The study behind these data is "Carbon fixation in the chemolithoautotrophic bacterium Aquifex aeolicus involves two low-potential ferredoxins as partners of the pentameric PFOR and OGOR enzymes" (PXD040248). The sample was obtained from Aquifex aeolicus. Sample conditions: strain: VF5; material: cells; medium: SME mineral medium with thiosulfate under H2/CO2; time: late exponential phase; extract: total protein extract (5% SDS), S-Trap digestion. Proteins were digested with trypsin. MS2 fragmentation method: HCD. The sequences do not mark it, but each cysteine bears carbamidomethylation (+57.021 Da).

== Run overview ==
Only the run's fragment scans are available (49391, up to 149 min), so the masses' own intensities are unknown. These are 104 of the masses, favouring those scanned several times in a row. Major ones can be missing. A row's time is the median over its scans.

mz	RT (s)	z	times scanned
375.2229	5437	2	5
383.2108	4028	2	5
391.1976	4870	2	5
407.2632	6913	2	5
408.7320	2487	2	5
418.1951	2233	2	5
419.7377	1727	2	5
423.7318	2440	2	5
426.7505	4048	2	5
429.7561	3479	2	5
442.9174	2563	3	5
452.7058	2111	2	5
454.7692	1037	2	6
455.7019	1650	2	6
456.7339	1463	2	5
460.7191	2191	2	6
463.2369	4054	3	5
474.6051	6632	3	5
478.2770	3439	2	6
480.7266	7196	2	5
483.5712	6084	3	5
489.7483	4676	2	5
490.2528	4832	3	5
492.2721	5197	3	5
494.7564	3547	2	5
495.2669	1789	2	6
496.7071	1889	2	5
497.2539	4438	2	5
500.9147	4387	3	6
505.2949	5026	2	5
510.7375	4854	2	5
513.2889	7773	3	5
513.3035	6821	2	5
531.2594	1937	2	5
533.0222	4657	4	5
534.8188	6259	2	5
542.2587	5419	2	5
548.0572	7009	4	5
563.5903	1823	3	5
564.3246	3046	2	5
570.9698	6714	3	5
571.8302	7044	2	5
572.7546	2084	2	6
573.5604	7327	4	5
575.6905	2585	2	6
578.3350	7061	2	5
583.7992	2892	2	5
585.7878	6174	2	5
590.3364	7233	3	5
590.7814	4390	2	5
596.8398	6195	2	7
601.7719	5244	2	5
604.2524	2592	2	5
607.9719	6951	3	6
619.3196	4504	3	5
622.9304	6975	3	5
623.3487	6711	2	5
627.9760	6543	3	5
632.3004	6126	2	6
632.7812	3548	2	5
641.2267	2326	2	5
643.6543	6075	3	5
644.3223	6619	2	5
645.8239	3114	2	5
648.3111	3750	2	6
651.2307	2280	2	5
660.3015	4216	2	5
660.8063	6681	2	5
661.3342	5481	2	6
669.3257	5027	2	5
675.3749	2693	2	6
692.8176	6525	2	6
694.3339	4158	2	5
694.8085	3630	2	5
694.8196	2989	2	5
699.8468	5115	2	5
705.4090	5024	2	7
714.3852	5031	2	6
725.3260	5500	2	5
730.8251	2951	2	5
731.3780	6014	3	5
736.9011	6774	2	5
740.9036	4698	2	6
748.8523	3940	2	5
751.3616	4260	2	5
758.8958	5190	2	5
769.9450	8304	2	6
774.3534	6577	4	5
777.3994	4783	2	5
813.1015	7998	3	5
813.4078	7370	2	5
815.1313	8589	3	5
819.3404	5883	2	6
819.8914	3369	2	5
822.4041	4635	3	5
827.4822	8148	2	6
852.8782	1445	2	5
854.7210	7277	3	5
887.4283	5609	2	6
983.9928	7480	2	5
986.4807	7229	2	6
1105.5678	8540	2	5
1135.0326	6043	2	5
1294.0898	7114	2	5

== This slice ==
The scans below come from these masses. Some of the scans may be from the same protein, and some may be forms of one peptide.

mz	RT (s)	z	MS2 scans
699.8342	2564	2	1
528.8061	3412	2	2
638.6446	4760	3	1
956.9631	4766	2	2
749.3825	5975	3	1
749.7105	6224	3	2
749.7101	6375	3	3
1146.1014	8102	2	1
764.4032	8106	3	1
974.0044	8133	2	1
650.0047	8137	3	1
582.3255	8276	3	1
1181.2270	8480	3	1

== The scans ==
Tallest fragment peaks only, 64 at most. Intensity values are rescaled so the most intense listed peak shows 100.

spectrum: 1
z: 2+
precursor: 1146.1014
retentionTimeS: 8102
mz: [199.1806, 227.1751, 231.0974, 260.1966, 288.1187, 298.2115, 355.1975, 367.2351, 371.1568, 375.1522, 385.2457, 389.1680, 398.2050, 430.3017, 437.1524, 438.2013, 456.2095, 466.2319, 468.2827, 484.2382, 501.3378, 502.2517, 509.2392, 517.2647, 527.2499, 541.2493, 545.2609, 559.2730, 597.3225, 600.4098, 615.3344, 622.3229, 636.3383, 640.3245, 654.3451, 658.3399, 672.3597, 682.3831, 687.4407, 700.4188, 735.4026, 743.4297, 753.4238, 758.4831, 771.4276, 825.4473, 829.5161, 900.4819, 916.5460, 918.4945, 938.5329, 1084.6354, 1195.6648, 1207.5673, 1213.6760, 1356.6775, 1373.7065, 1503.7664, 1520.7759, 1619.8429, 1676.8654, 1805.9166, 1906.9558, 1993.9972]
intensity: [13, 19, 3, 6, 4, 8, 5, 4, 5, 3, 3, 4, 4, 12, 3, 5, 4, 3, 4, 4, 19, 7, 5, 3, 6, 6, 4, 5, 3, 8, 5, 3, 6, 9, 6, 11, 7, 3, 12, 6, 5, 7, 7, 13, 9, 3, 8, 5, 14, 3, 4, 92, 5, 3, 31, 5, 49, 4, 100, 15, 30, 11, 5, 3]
Annotated peaks:
- y2, 260.1966
- y4, 430.3017
- y5, 501.3378
- y6, 600.4098
- y7, 687.4407
- y8, 758.4831
- y9, 829.5161
- y10, 916.5460
- y12, 1084.6354
- y13, 1213.6760
- y14, 1373.7065
- y15, 1520.7759
- y16, 1619.8429
- y17, 1676.8654
- y18, 1805.9166
- y19, 1906.9558
- y20, 1993.9972
- b2, 227.1751
- b3, 298.2115
- b4, 385.2457
- b6, 615.3344
- b7, 672.3597
- b8, 771.4276
- b9, 918.4945
- b11, 1207.5673
- y13-H2O, 1195.6648
- y14-NH3, 1356.6775
- b4-H2O, 367.2351
- b5-H2O, 468.2827
- b6-H2O, 597.3225
- b7-H2O, 654.3451
- b9-H2O, 900.4819
- a2, 199.1806
- a8, 743.4297
- int. TE, 231.0974
- int. TEG, 288.1187
- int. STEG, 375.1522
- int. ASTE, 389.1680
- int. PASAA, 398.2050
Proposed sequence: LIASTEGVFCEPASAASVAGLIK (confidence 0.99)
Source protein: Threonine synthase (thrC2, O66740)

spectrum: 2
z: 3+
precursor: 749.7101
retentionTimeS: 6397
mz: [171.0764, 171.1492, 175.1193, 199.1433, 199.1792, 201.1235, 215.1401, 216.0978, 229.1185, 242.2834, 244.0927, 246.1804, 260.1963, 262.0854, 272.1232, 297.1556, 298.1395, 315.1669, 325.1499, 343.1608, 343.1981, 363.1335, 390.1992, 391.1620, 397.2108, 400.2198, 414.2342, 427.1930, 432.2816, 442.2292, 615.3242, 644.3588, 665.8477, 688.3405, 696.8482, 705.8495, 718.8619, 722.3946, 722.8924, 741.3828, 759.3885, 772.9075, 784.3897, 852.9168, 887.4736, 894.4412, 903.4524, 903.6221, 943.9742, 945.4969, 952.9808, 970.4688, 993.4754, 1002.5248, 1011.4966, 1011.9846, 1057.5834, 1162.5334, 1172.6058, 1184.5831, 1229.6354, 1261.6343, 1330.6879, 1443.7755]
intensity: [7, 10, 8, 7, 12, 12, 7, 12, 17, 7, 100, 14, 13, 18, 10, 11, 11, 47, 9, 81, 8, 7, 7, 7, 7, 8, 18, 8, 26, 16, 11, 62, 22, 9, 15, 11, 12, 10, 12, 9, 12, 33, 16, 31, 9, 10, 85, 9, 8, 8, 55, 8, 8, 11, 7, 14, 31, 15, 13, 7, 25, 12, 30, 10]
Annotated peaks:
- y2, 260.1963
- y4, 432.2816
- y6, 644.3588
- y7, 759.3885
- y8, 887.4736
- y10, 1057.5834
- y11, 1172.6058
- y12, 1229.6354
- y12++, 615.3242
- y13, 1330.6879
- y13++, 665.8477
- y14, 1443.7755
- y14++, 722.3946
- y15++, 772.9075
- y16++, 852.9168
- y17++, 903.4524
- y18++, 952.9808
- y19++, 1002.5248
- b3, 244.0927
- b4, 343.1608
- b5, 442.2292
- y7-H2O, 741.3828
- y17-H2O++, 894.4412
- y18-H2O++, 943.9742
- b4-H2O, 325.1499
- a3, 216.0978
- a4, 315.1669
- a5, 414.2342
- int. VV-CO, 171.1492
- int. VV, 199.1433
- int. VT, 201.1235
- int. TL, 215.1401
- int. EV, 229.1185
- int. TC, 262.0854
- int. TCT, 363.1335
- y14++ isotope, 722.8924
Proposed sequence: GGEVVTCTLTGN[Deamidated]GLKDPDTAIK (confidence 0.99)
Source protein: Threonine synthase (thrC2, O66740)

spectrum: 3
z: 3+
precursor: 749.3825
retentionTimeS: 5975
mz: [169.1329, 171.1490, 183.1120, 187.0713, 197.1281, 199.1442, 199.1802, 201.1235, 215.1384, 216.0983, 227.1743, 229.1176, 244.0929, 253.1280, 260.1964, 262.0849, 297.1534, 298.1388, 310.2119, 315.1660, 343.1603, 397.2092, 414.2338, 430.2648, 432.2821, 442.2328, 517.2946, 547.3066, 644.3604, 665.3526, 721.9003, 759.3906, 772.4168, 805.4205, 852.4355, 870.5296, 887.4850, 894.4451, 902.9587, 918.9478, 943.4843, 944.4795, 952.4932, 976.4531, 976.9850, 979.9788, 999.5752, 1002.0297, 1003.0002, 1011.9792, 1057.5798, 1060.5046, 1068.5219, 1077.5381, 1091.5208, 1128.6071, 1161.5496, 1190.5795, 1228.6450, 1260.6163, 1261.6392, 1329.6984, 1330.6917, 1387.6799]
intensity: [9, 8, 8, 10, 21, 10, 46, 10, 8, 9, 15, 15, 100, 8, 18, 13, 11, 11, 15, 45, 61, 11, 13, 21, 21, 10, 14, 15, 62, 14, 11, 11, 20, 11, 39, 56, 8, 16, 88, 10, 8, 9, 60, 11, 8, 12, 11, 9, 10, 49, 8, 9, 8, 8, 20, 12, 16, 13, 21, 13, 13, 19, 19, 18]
Compared with scan 2, the neutral mass is about 0.98 Da lighter. Recurring here: that scan's b4, b5, y2, y4, y6, y7, y8 and y10. Moved by the same mass, divided by the ion's charge: that scan's y12 to 1228.6450, y13 to 1329.6984, y13++ to 665.3526, y14++ to 721.9003, y15++ to 772.4168.
Annotated peaks:
- y2, 260.1964
- y4, 432.2821
- y5, 547.3066
- y6, 644.3604
- y7, 759.3906
- y8, 887.4850
- y10, 1057.5798
- y12, 1228.6450
- y13, 1329.6984
- y13++, 665.3526
- y14++, 721.9003
- y15++, 772.4168
- y16++, 852.4355
- y17++, 902.9587
- y18++, 952.4932
- y19++, 1002.0297
- b3, 244.0929
- b4, 343.1603
- b5, 442.2328
- y17-NH3++, 894.4451
- y18-H2O++, 943.4843
- a3, 216.0983
- a4, 315.1660
- a5, 414.2338
- int. VV-CO, 171.1490
- int. VT-H2O, 183.1120
- int. GE, 187.0713
- int. TL-H2O, 197.1281
- int. VV, 199.1442
- int. VT, 201.1235
- int. TL, 215.1384
- int. EV, 229.1176
- int. TC, 262.0849
- y13 isotope, 1330.6917
Proposed sequence: GGEVVTCTLTGNGLKDPDTAIK (confidence 0.99)
Source protein: Threonine synthase (thrC2, O66740)

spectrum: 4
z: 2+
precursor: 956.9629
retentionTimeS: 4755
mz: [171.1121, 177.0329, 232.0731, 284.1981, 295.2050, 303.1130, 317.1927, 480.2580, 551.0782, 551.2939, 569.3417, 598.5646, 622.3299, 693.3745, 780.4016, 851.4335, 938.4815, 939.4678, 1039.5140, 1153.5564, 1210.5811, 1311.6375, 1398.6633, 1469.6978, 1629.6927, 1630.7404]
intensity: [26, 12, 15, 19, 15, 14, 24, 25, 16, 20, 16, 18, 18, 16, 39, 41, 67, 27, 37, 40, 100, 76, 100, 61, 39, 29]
Annotated peaks:
- y3, 317.1927
- y4, 480.2580
- y5, 551.2939
- y6, 622.3299
- y7, 693.3745
- y8, 780.4016
- y9, 851.4335
- y10, 938.4815
- y11, 1039.5140
- y12, 1153.5564
- y13, 1210.5811
- y14, 1311.6375
- y15, 1398.6633
- y16, 1469.6978
- b2, 171.1121
- b3, 284.1981
- int. CA, 232.0731
Proposed sequence: AVICASTGNTSASAAAYAAR (confidence 0.99)
Source protein: Threonine synthase (thrC2, O66740)

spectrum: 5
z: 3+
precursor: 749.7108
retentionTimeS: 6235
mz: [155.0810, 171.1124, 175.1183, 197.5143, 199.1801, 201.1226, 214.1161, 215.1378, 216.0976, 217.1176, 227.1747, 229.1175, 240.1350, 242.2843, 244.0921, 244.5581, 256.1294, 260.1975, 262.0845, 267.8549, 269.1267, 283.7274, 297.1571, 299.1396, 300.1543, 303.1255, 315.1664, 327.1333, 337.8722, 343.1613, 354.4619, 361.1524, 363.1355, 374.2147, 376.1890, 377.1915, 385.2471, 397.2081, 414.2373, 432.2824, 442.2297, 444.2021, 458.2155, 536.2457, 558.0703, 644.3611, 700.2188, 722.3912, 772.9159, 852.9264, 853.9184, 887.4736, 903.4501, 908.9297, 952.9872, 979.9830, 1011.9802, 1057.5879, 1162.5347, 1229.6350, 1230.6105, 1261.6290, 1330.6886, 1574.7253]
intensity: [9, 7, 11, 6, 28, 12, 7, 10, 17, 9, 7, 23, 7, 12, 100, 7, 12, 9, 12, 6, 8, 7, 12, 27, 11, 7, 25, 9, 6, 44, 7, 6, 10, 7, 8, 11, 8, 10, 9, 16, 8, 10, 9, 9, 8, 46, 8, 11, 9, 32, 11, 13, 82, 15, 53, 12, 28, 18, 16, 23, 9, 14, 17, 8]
The same precursor as scan 2, but 3 min earlier. Recurring here: that scan's y10, y12, y13, y14++, y15++, y16++, y17++ and y18++.
Annotated peaks:
- y2, 260.1975
- y4, 432.2824
- y6, 644.3611
- y8, 887.4736
- y10, 1057.5879
- y12, 1229.6350
- y13, 1330.6886
- y14++, 722.3912
- y15++, 772.9159
- y16++, 852.9264
- y17++, 903.4501
- y18++, 952.9872
- b3, 244.0921
- b4, 343.1613
- b5, 442.2297
- a3, 216.0976
- a4, 315.1664
- a5, 414.2373
- int. GL, 171.1124
- int. VT, 201.1226
- int. TL, 215.1378
- int. EV, 229.1175
- int. TC, 262.0845
- int. VTC, 361.1524
- int. TCT, 363.1355
Proposed sequence: GGEVVTCTLTGN[Deamidated]GLKDPDTAIK (confidence 0.98)
Source protein: Threonine synthase (thrC2, O66740)

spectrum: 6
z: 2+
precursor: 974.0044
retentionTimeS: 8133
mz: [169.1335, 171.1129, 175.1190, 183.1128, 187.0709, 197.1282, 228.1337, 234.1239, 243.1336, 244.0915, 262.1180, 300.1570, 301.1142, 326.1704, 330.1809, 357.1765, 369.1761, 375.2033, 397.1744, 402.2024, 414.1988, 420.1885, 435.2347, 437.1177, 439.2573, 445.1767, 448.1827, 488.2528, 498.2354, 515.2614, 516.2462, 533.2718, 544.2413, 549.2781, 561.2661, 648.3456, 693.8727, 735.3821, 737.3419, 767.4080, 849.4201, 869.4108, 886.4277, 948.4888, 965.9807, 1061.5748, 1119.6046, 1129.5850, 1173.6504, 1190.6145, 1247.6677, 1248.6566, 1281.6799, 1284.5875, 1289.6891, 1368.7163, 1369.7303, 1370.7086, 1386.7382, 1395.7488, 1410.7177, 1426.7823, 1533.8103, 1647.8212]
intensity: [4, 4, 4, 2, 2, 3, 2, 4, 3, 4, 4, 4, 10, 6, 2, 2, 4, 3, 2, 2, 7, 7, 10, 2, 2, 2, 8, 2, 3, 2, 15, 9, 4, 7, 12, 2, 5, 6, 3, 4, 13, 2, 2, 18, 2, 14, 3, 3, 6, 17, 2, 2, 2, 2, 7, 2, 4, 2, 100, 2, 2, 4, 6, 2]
Annotated peaks:
- y1, 175.1190
- y3, 435.2347
- y4, 549.2781
- y5, 648.3456
- y6, 735.3821
- y7, 849.4201
- y8, 948.4888
- y9, 1061.5748
- y10, 1190.6145
- y11, 1289.6891
- y12, 1386.7382
- y12++, 693.8727
- y13, 1533.8103
- y13++, 767.4080
- b2, 171.1129
- b3, 300.1570
- b4, 414.1988
- b5, 561.2661
- b8, 886.4277
- y12-H2O, 1368.7163
- b4-NH3, 397.1744
- b5-NH3, 544.2413
- b8-NH3, 869.4108
- a5, 533.2718
- int. PV-CO, 169.1335
- int. GE, 187.0709
- int. PV, 197.1282
- int. NF-CO, 234.1239
- int. EI, 243.1336
- int. EN, 244.0915
- int. NF, 262.1180
- int. GEN, 301.1142
- int. PVE, 326.1704
- int. PVEI, 439.2573
- int. GENF, 448.1827
- y12-H2O isotope, 1369.7303
Proposed sequence: IGENFPVEIVNSVNPYR (confidence 0.99)
Source protein: Threonine synthase (thrC2, O66740)

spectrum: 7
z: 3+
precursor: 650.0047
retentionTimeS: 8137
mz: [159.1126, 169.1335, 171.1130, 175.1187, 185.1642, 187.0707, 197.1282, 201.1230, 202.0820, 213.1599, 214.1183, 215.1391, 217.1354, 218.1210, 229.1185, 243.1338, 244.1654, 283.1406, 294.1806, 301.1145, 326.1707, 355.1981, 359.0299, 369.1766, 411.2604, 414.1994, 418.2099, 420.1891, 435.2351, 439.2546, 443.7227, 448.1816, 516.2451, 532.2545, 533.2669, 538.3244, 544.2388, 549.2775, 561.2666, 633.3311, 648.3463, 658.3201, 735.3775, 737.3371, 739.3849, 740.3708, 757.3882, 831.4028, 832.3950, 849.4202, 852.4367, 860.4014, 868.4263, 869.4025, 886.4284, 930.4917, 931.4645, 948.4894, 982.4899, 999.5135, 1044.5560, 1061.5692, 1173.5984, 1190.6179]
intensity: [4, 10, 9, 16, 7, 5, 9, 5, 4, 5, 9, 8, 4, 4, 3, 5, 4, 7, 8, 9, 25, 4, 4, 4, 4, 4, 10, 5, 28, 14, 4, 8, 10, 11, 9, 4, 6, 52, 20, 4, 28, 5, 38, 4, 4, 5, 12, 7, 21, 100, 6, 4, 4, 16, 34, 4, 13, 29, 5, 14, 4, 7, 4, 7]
Annotated peaks:
- y1, 175.1187
- y3, 435.2351
- y3++, 218.1210
- y4, 549.2775
- y5, 648.3463
- y6, 735.3775
- y7, 849.4202
- y8, 948.4894
- y9, 1061.5692
- y10, 1190.6179
- b2, 171.1130
- b4, 414.1994
- b5, 561.2666
- b6, 658.3201
- b7, 757.3882
- b8, 886.4284
- b9, 999.5135
- y3-NH3, 418.2099
- y4-NH3, 532.2545
- y7-H2O, 831.4028
- y7-NH3, 832.3950
- y8-NH3, 931.4645
- y9-NH3, 1044.5560
- y10-NH3, 1173.5984
- b5-NH3, 544.2388
- b8-H2O, 868.4263
- b8-NH3, 869.4025
- b9-NH3, 982.4899
- int. PV-CO, 169.1335
- int. IV-CO, 185.1642
- int. GE, 187.0707
- int. PV, 197.1282
- int. VE-CO, 201.1230
- int. NS, 202.0820
- int. IV, 213.1599
- int. VN, 214.1183
- int. EI-CO, 215.1391
- int. VE, 229.1185
- int. EI, 243.1338
- int. GEN, 301.1145
- int. PVE, 326.1707
- int. PVEI, 439.2546
- int. GENF, 448.1816
- int. PVEIV, 538.3244
Proposed sequence: IGENFPVEIVNSVNPYR picked at isotope +1 (confidence 0.99)
Source protein: Threonine synthase (thrC2, O66740)

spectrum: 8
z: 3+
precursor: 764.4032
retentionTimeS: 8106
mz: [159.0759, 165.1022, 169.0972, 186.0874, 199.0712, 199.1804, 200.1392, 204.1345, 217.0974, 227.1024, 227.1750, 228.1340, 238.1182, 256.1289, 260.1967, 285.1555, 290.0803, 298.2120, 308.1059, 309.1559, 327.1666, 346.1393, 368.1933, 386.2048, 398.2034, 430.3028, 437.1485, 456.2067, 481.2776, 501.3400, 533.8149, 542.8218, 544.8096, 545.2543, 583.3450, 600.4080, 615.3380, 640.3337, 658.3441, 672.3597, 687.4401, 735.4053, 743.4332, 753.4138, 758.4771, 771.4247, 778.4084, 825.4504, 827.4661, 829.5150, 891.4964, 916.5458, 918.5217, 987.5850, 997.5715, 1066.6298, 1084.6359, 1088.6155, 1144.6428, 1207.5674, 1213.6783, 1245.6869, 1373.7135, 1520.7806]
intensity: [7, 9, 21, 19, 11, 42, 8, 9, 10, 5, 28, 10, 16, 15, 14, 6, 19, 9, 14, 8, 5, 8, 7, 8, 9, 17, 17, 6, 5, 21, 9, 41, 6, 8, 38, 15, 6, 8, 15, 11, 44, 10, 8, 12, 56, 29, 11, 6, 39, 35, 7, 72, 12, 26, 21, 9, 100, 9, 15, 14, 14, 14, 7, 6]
Same neutral mass as scan 1, in a different charge state and at about the same time. The peaks in common include scan 1's y7, y8, y9, y10, y12, y13, y14 and y15.
Annotated peaks:
- y2, 260.1967
- y4, 430.3028
- y5, 501.3400
- y6, 600.4080
- y7, 687.4401
- y8, 758.4771
- y9, 829.5150
- y10, 916.5458
- y11, 987.5850
- y12, 1084.6359
- y12++, 542.8218
- y13, 1213.6783
- y14, 1373.7135
- y15, 1520.7806
- b2, 227.1750
- b3, 298.2120
- b6, 615.3380
- b7, 672.3597
- b8, 771.4247
- b11, 1207.5674
- y12-H2O, 1066.6298
- y12-H2O++, 533.8149
- b8-H2O, 753.4138
- a2, 199.1804
- a8, 743.4332
- int. AS, 159.0759
- int. PA, 169.0972
- int. EP, 227.1024
- int. VAG, 228.1340
- int. PAS-H2O, 238.1182
- int. PAS, 256.1289
- int. CE, 290.0803
- int. FC, 308.1059
- int. PASA, 327.1666
- int. PASAA, 398.2034
- int. FCE, 437.1485
Proposed sequence: LIASTEGVFCEPASAASVAGLIK (confidence 0.99)
Source protein: Threonine synthase (thrC2, O66740)

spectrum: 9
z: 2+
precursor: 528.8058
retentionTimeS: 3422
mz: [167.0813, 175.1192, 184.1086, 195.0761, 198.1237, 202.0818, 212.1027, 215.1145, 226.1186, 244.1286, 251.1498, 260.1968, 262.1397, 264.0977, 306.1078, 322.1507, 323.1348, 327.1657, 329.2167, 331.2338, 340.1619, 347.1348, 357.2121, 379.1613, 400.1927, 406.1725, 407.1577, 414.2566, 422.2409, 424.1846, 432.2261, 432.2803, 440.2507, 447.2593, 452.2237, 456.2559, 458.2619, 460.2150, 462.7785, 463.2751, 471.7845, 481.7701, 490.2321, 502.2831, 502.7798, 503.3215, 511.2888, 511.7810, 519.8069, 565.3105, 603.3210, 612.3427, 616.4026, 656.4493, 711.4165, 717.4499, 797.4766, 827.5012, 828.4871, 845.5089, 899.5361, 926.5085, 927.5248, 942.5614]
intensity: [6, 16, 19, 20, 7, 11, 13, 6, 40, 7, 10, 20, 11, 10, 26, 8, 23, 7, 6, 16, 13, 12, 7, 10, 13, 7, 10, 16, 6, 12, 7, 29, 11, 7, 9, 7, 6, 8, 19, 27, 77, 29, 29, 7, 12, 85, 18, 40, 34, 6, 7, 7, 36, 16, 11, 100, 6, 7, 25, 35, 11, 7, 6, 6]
Annotated peaks:
- y2, 260.1968
- y3, 331.2338
- y4, 432.2803
- y5, 503.3215
- y6, 616.4026
- y7, 717.4499
- y8, 845.5089
- y9, 942.5614
- y9++, 471.7845
- b2, 212.1027
- b3, 340.1619
- y8-H2O, 827.5012
- y8-NH3, 828.4871
- y8-H2O++, 414.2566
- y9-H2O++, 462.7785
- y9-NH3++, 463.2751
- b2-NH3, 195.0761
- b3-H2O, 322.1507
- b3-NH3, 323.1348
- b4-NH3, 424.1846
- a2, 184.1086
- int. PQ-CO, 198.1237
- int. PQ, 226.1186
- int. ATA, 244.1286
- int. PQT, 327.1657
- int. IATA, 357.2121
- int. PQTI, 440.2507
- int. PQTIA, 511.2888
Proposed sequence: NPQTIATAIK (confidence 0.99)
Source protein: Threonine synthase (thrC2, O66740)
Probably co-isolated: RGADVIVIGR (2+, m/z 528.32): y1 175.1192, b4 400.1927, b6 612.3427, y6 656.4493, b7 711.4165, y9 899.5361

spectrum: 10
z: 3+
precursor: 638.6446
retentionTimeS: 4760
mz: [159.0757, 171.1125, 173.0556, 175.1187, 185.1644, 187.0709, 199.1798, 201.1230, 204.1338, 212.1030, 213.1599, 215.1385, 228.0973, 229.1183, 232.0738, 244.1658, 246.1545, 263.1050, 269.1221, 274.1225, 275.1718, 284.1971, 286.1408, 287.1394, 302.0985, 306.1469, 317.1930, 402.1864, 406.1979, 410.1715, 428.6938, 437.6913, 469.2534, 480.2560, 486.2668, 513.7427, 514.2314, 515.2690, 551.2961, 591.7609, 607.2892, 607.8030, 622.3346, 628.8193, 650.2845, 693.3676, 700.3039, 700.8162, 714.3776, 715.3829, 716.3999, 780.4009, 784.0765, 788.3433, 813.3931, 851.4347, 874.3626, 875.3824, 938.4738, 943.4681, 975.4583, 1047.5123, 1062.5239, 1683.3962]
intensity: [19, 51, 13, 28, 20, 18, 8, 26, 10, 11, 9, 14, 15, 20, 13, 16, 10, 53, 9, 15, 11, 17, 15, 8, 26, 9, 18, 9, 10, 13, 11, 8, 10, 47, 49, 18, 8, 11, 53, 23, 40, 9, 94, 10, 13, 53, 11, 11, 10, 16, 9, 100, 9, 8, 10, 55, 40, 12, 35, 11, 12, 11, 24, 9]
Annotated peaks:
- y1, 175.1187
- y2, 246.1545
- y3, 317.1930
- y4, 480.2560
- y5, 551.2961
- y6, 622.3346
- y7, 693.3676
- y8, 780.4009
- y9, 851.4347
- y10, 938.4738
- b2, 171.1125
- b3, 284.1971
- b5, 515.2690
- b10, 975.4583
- int. AS, 159.0757
- int. VI-CO, 185.1644
- int. VI, 213.1599
- int. CA, 232.0738
- int. IC, 274.1225
- int. AAY, 306.1469
Proposed sequence: AVICASTGNTSASAAAYAAR picked at isotope +1 (confidence 0.99)
Source protein: Threonine synthase (thrC2, O66740)

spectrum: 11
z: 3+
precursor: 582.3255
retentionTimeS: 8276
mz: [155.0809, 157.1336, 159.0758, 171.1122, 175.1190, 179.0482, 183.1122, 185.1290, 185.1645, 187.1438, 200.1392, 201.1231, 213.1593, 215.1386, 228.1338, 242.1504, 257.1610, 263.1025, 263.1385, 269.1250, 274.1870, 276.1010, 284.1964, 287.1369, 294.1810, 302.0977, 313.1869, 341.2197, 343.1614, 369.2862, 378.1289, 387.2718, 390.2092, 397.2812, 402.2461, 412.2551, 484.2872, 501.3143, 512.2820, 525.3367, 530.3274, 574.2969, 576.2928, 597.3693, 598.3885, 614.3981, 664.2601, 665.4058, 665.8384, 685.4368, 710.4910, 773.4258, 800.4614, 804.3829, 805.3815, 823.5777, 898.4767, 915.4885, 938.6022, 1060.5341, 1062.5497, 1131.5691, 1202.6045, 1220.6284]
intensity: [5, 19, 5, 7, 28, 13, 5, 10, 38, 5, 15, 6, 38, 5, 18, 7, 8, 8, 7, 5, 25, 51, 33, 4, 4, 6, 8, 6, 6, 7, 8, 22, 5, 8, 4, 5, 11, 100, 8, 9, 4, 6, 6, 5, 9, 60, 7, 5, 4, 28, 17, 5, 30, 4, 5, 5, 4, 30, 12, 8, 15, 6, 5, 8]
Annotated peaks:
- y1, 175.1190
- y2, 274.1870
- y3, 387.2718
- y4, 501.3143
- y5, 614.3981
- y6, 685.4368
- y7, 800.4614
- y8, 915.4885
- y9, 1062.5497
- y11, 1220.6284
- b2, 213.1593
- b3, 284.1964
- b4, 397.2812
- b5, 525.3367
- b10, 1060.5341
- b11, 1131.5691
- y2-NH3, 257.1610
- y4-NH3, 484.2872
- y5-NH3, 597.3693
- y12-H2O++, 665.8384
- a2, 185.1645
- a4, 369.2862
- int. LA-CO, 157.1336
- int. GT, 159.0758
- int. LA, 185.1290
- int. LN-CO, 200.1392
- int. LN, 228.1338
- int. IQ, 242.1504
- int. FD, 263.1025
- int. QGT-H2O, 269.1250
- int. QGT, 287.1369
- int. DDA, 302.0977
- int. AIQ, 313.1869
- int. LNI, 341.2197
- int. FDD, 378.1289
- int. ALNI, 412.2551
Proposed sequence: VLAIQGTFDDALNIVR (confidence 0.99)
Source protein: Threonine synthase (thrC2, O66740)

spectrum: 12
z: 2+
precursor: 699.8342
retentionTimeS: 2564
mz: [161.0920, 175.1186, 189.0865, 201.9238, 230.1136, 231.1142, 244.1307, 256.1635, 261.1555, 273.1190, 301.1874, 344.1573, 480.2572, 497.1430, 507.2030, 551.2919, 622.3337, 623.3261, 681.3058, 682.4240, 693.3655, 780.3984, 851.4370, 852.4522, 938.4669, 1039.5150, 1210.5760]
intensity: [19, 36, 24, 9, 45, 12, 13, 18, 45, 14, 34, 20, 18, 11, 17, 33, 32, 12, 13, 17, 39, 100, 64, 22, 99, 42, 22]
Relative to scan 4, the neutral mass is about 514.26 Da lighter. Recurring here: that scan's y5, y6, y7, y8, y9, y10, y11 and y13.
Annotated peaks:
- y1, 175.1186
- y4, 480.2572
- y5, 551.2919
- y6, 622.3337
- y7, 693.3655
- y8, 780.3984
- y9, 851.4370
- y10, 938.4669
- y11, 1039.5150
- y13, 1210.5760
- b2, 189.0865
- a2, 161.0920
- int. ASA, 230.1136
- int. TGN, 273.1190
- int. ASA isotope, 231.1142
Proposed sequence: STGNTSASAAAYAAR (confidence 0.99)
Source protein: Threonine synthase (thrC2, O66740)

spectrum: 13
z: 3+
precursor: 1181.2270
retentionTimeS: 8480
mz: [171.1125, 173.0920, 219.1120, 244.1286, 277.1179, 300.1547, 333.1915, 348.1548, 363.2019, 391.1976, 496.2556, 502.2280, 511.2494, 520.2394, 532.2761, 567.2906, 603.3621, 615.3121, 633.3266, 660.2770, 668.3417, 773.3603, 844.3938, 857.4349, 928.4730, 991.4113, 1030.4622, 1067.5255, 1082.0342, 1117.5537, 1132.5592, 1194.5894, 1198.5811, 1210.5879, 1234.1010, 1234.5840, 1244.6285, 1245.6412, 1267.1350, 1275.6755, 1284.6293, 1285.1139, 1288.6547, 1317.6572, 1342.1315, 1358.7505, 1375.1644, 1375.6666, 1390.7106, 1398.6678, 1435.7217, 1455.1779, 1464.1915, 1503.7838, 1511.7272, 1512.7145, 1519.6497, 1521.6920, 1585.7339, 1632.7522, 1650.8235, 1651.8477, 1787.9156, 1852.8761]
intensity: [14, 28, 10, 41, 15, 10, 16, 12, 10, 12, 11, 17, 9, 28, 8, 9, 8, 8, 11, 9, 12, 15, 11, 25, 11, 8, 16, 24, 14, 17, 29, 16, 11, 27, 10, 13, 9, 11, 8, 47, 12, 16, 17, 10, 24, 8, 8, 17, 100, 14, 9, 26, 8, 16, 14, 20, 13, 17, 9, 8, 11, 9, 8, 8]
Annotated peaks:
- y2, 333.1915
- y3, 496.2556
- y4, 567.2906
- y5, 668.3417
- y11, 1194.5894
- y13, 1390.7106
- y14, 1503.7838
- y16, 1787.9156
- y19++, 1082.0342
- y20++, 1117.5537
- y22++, 1210.5879
- y23++, 1267.1350
- y24++, 1317.6572
- y25++, 1375.1644
- y26++, 1455.1779
- y27++, 1511.7272
- b2, 173.0920
- b3, 244.1286
- b4, 391.1976
- b5, 520.2394
- b6, 633.3266
- b5-H2O, 502.2280
- b6-H2O, 615.3121
- b9-H2O, 991.4113
- a4, 363.2019
- int. LG, 171.1125
- int. AF, 219.1120
- int. FE, 277.1179
- int. LGE, 300.1547
- int. AFE, 348.1548
- int. PDYHF, 660.2770
- int. PDYHFI, 773.3603
- y25++ isotope, 1375.6666
Proposed sequence: TAAFEICDTLGEAPDYHFIPVGNAGNITAYWK (confidence 0.99)
Source protein: Threonine synthase (thrC2, O66740)

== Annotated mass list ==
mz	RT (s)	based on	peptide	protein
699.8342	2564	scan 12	STGNTSASAAAYAAR	thrC2
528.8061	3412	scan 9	NPQTIATAIK	thrC2
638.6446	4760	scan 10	AVICASTGNTSASAAAYAAR picked at isotope +1	thrC2
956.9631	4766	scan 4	AVICASTGNTSASAAAYAAR	thrC2
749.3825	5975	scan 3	GGEVVTCTLTGNGLKDPDTAIK	thrC2
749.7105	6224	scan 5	GGEVVTCTLTGN[Deamidated]GLKDPDTAIK	thrC2
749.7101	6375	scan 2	GGEVVTCTLTGN[Deamidated]GLKDPDTAIK	thrC2
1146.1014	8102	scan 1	LIASTEGVFCEPASAASVAGLIK	thrC2
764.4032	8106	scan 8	LIASTEGVFCEPASAASVAGLIK	thrC2
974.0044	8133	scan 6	IGENFPVEIVNSVNPYR	thrC2
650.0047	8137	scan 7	IGENFPVEIVNSVNPYR picked at isotope +1	thrC2
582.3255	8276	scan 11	VLAIQGTFDDALNIVR	thrC2
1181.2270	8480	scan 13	TAAFEICDTLGEAPDYHFIPVGNAGNITAYWK	thrC2

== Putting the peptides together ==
- Scans 1, 2, 3, 4, 5, 6, 7, 8, 9, 10, 11, 12 and 13: 8 peptides of Threonine synthase (thrC2, O66740). These scans cover residues 81-100, 129-144, 146-162, 168-199, 235-244, 279-301 and 310-331 of its 352 residues.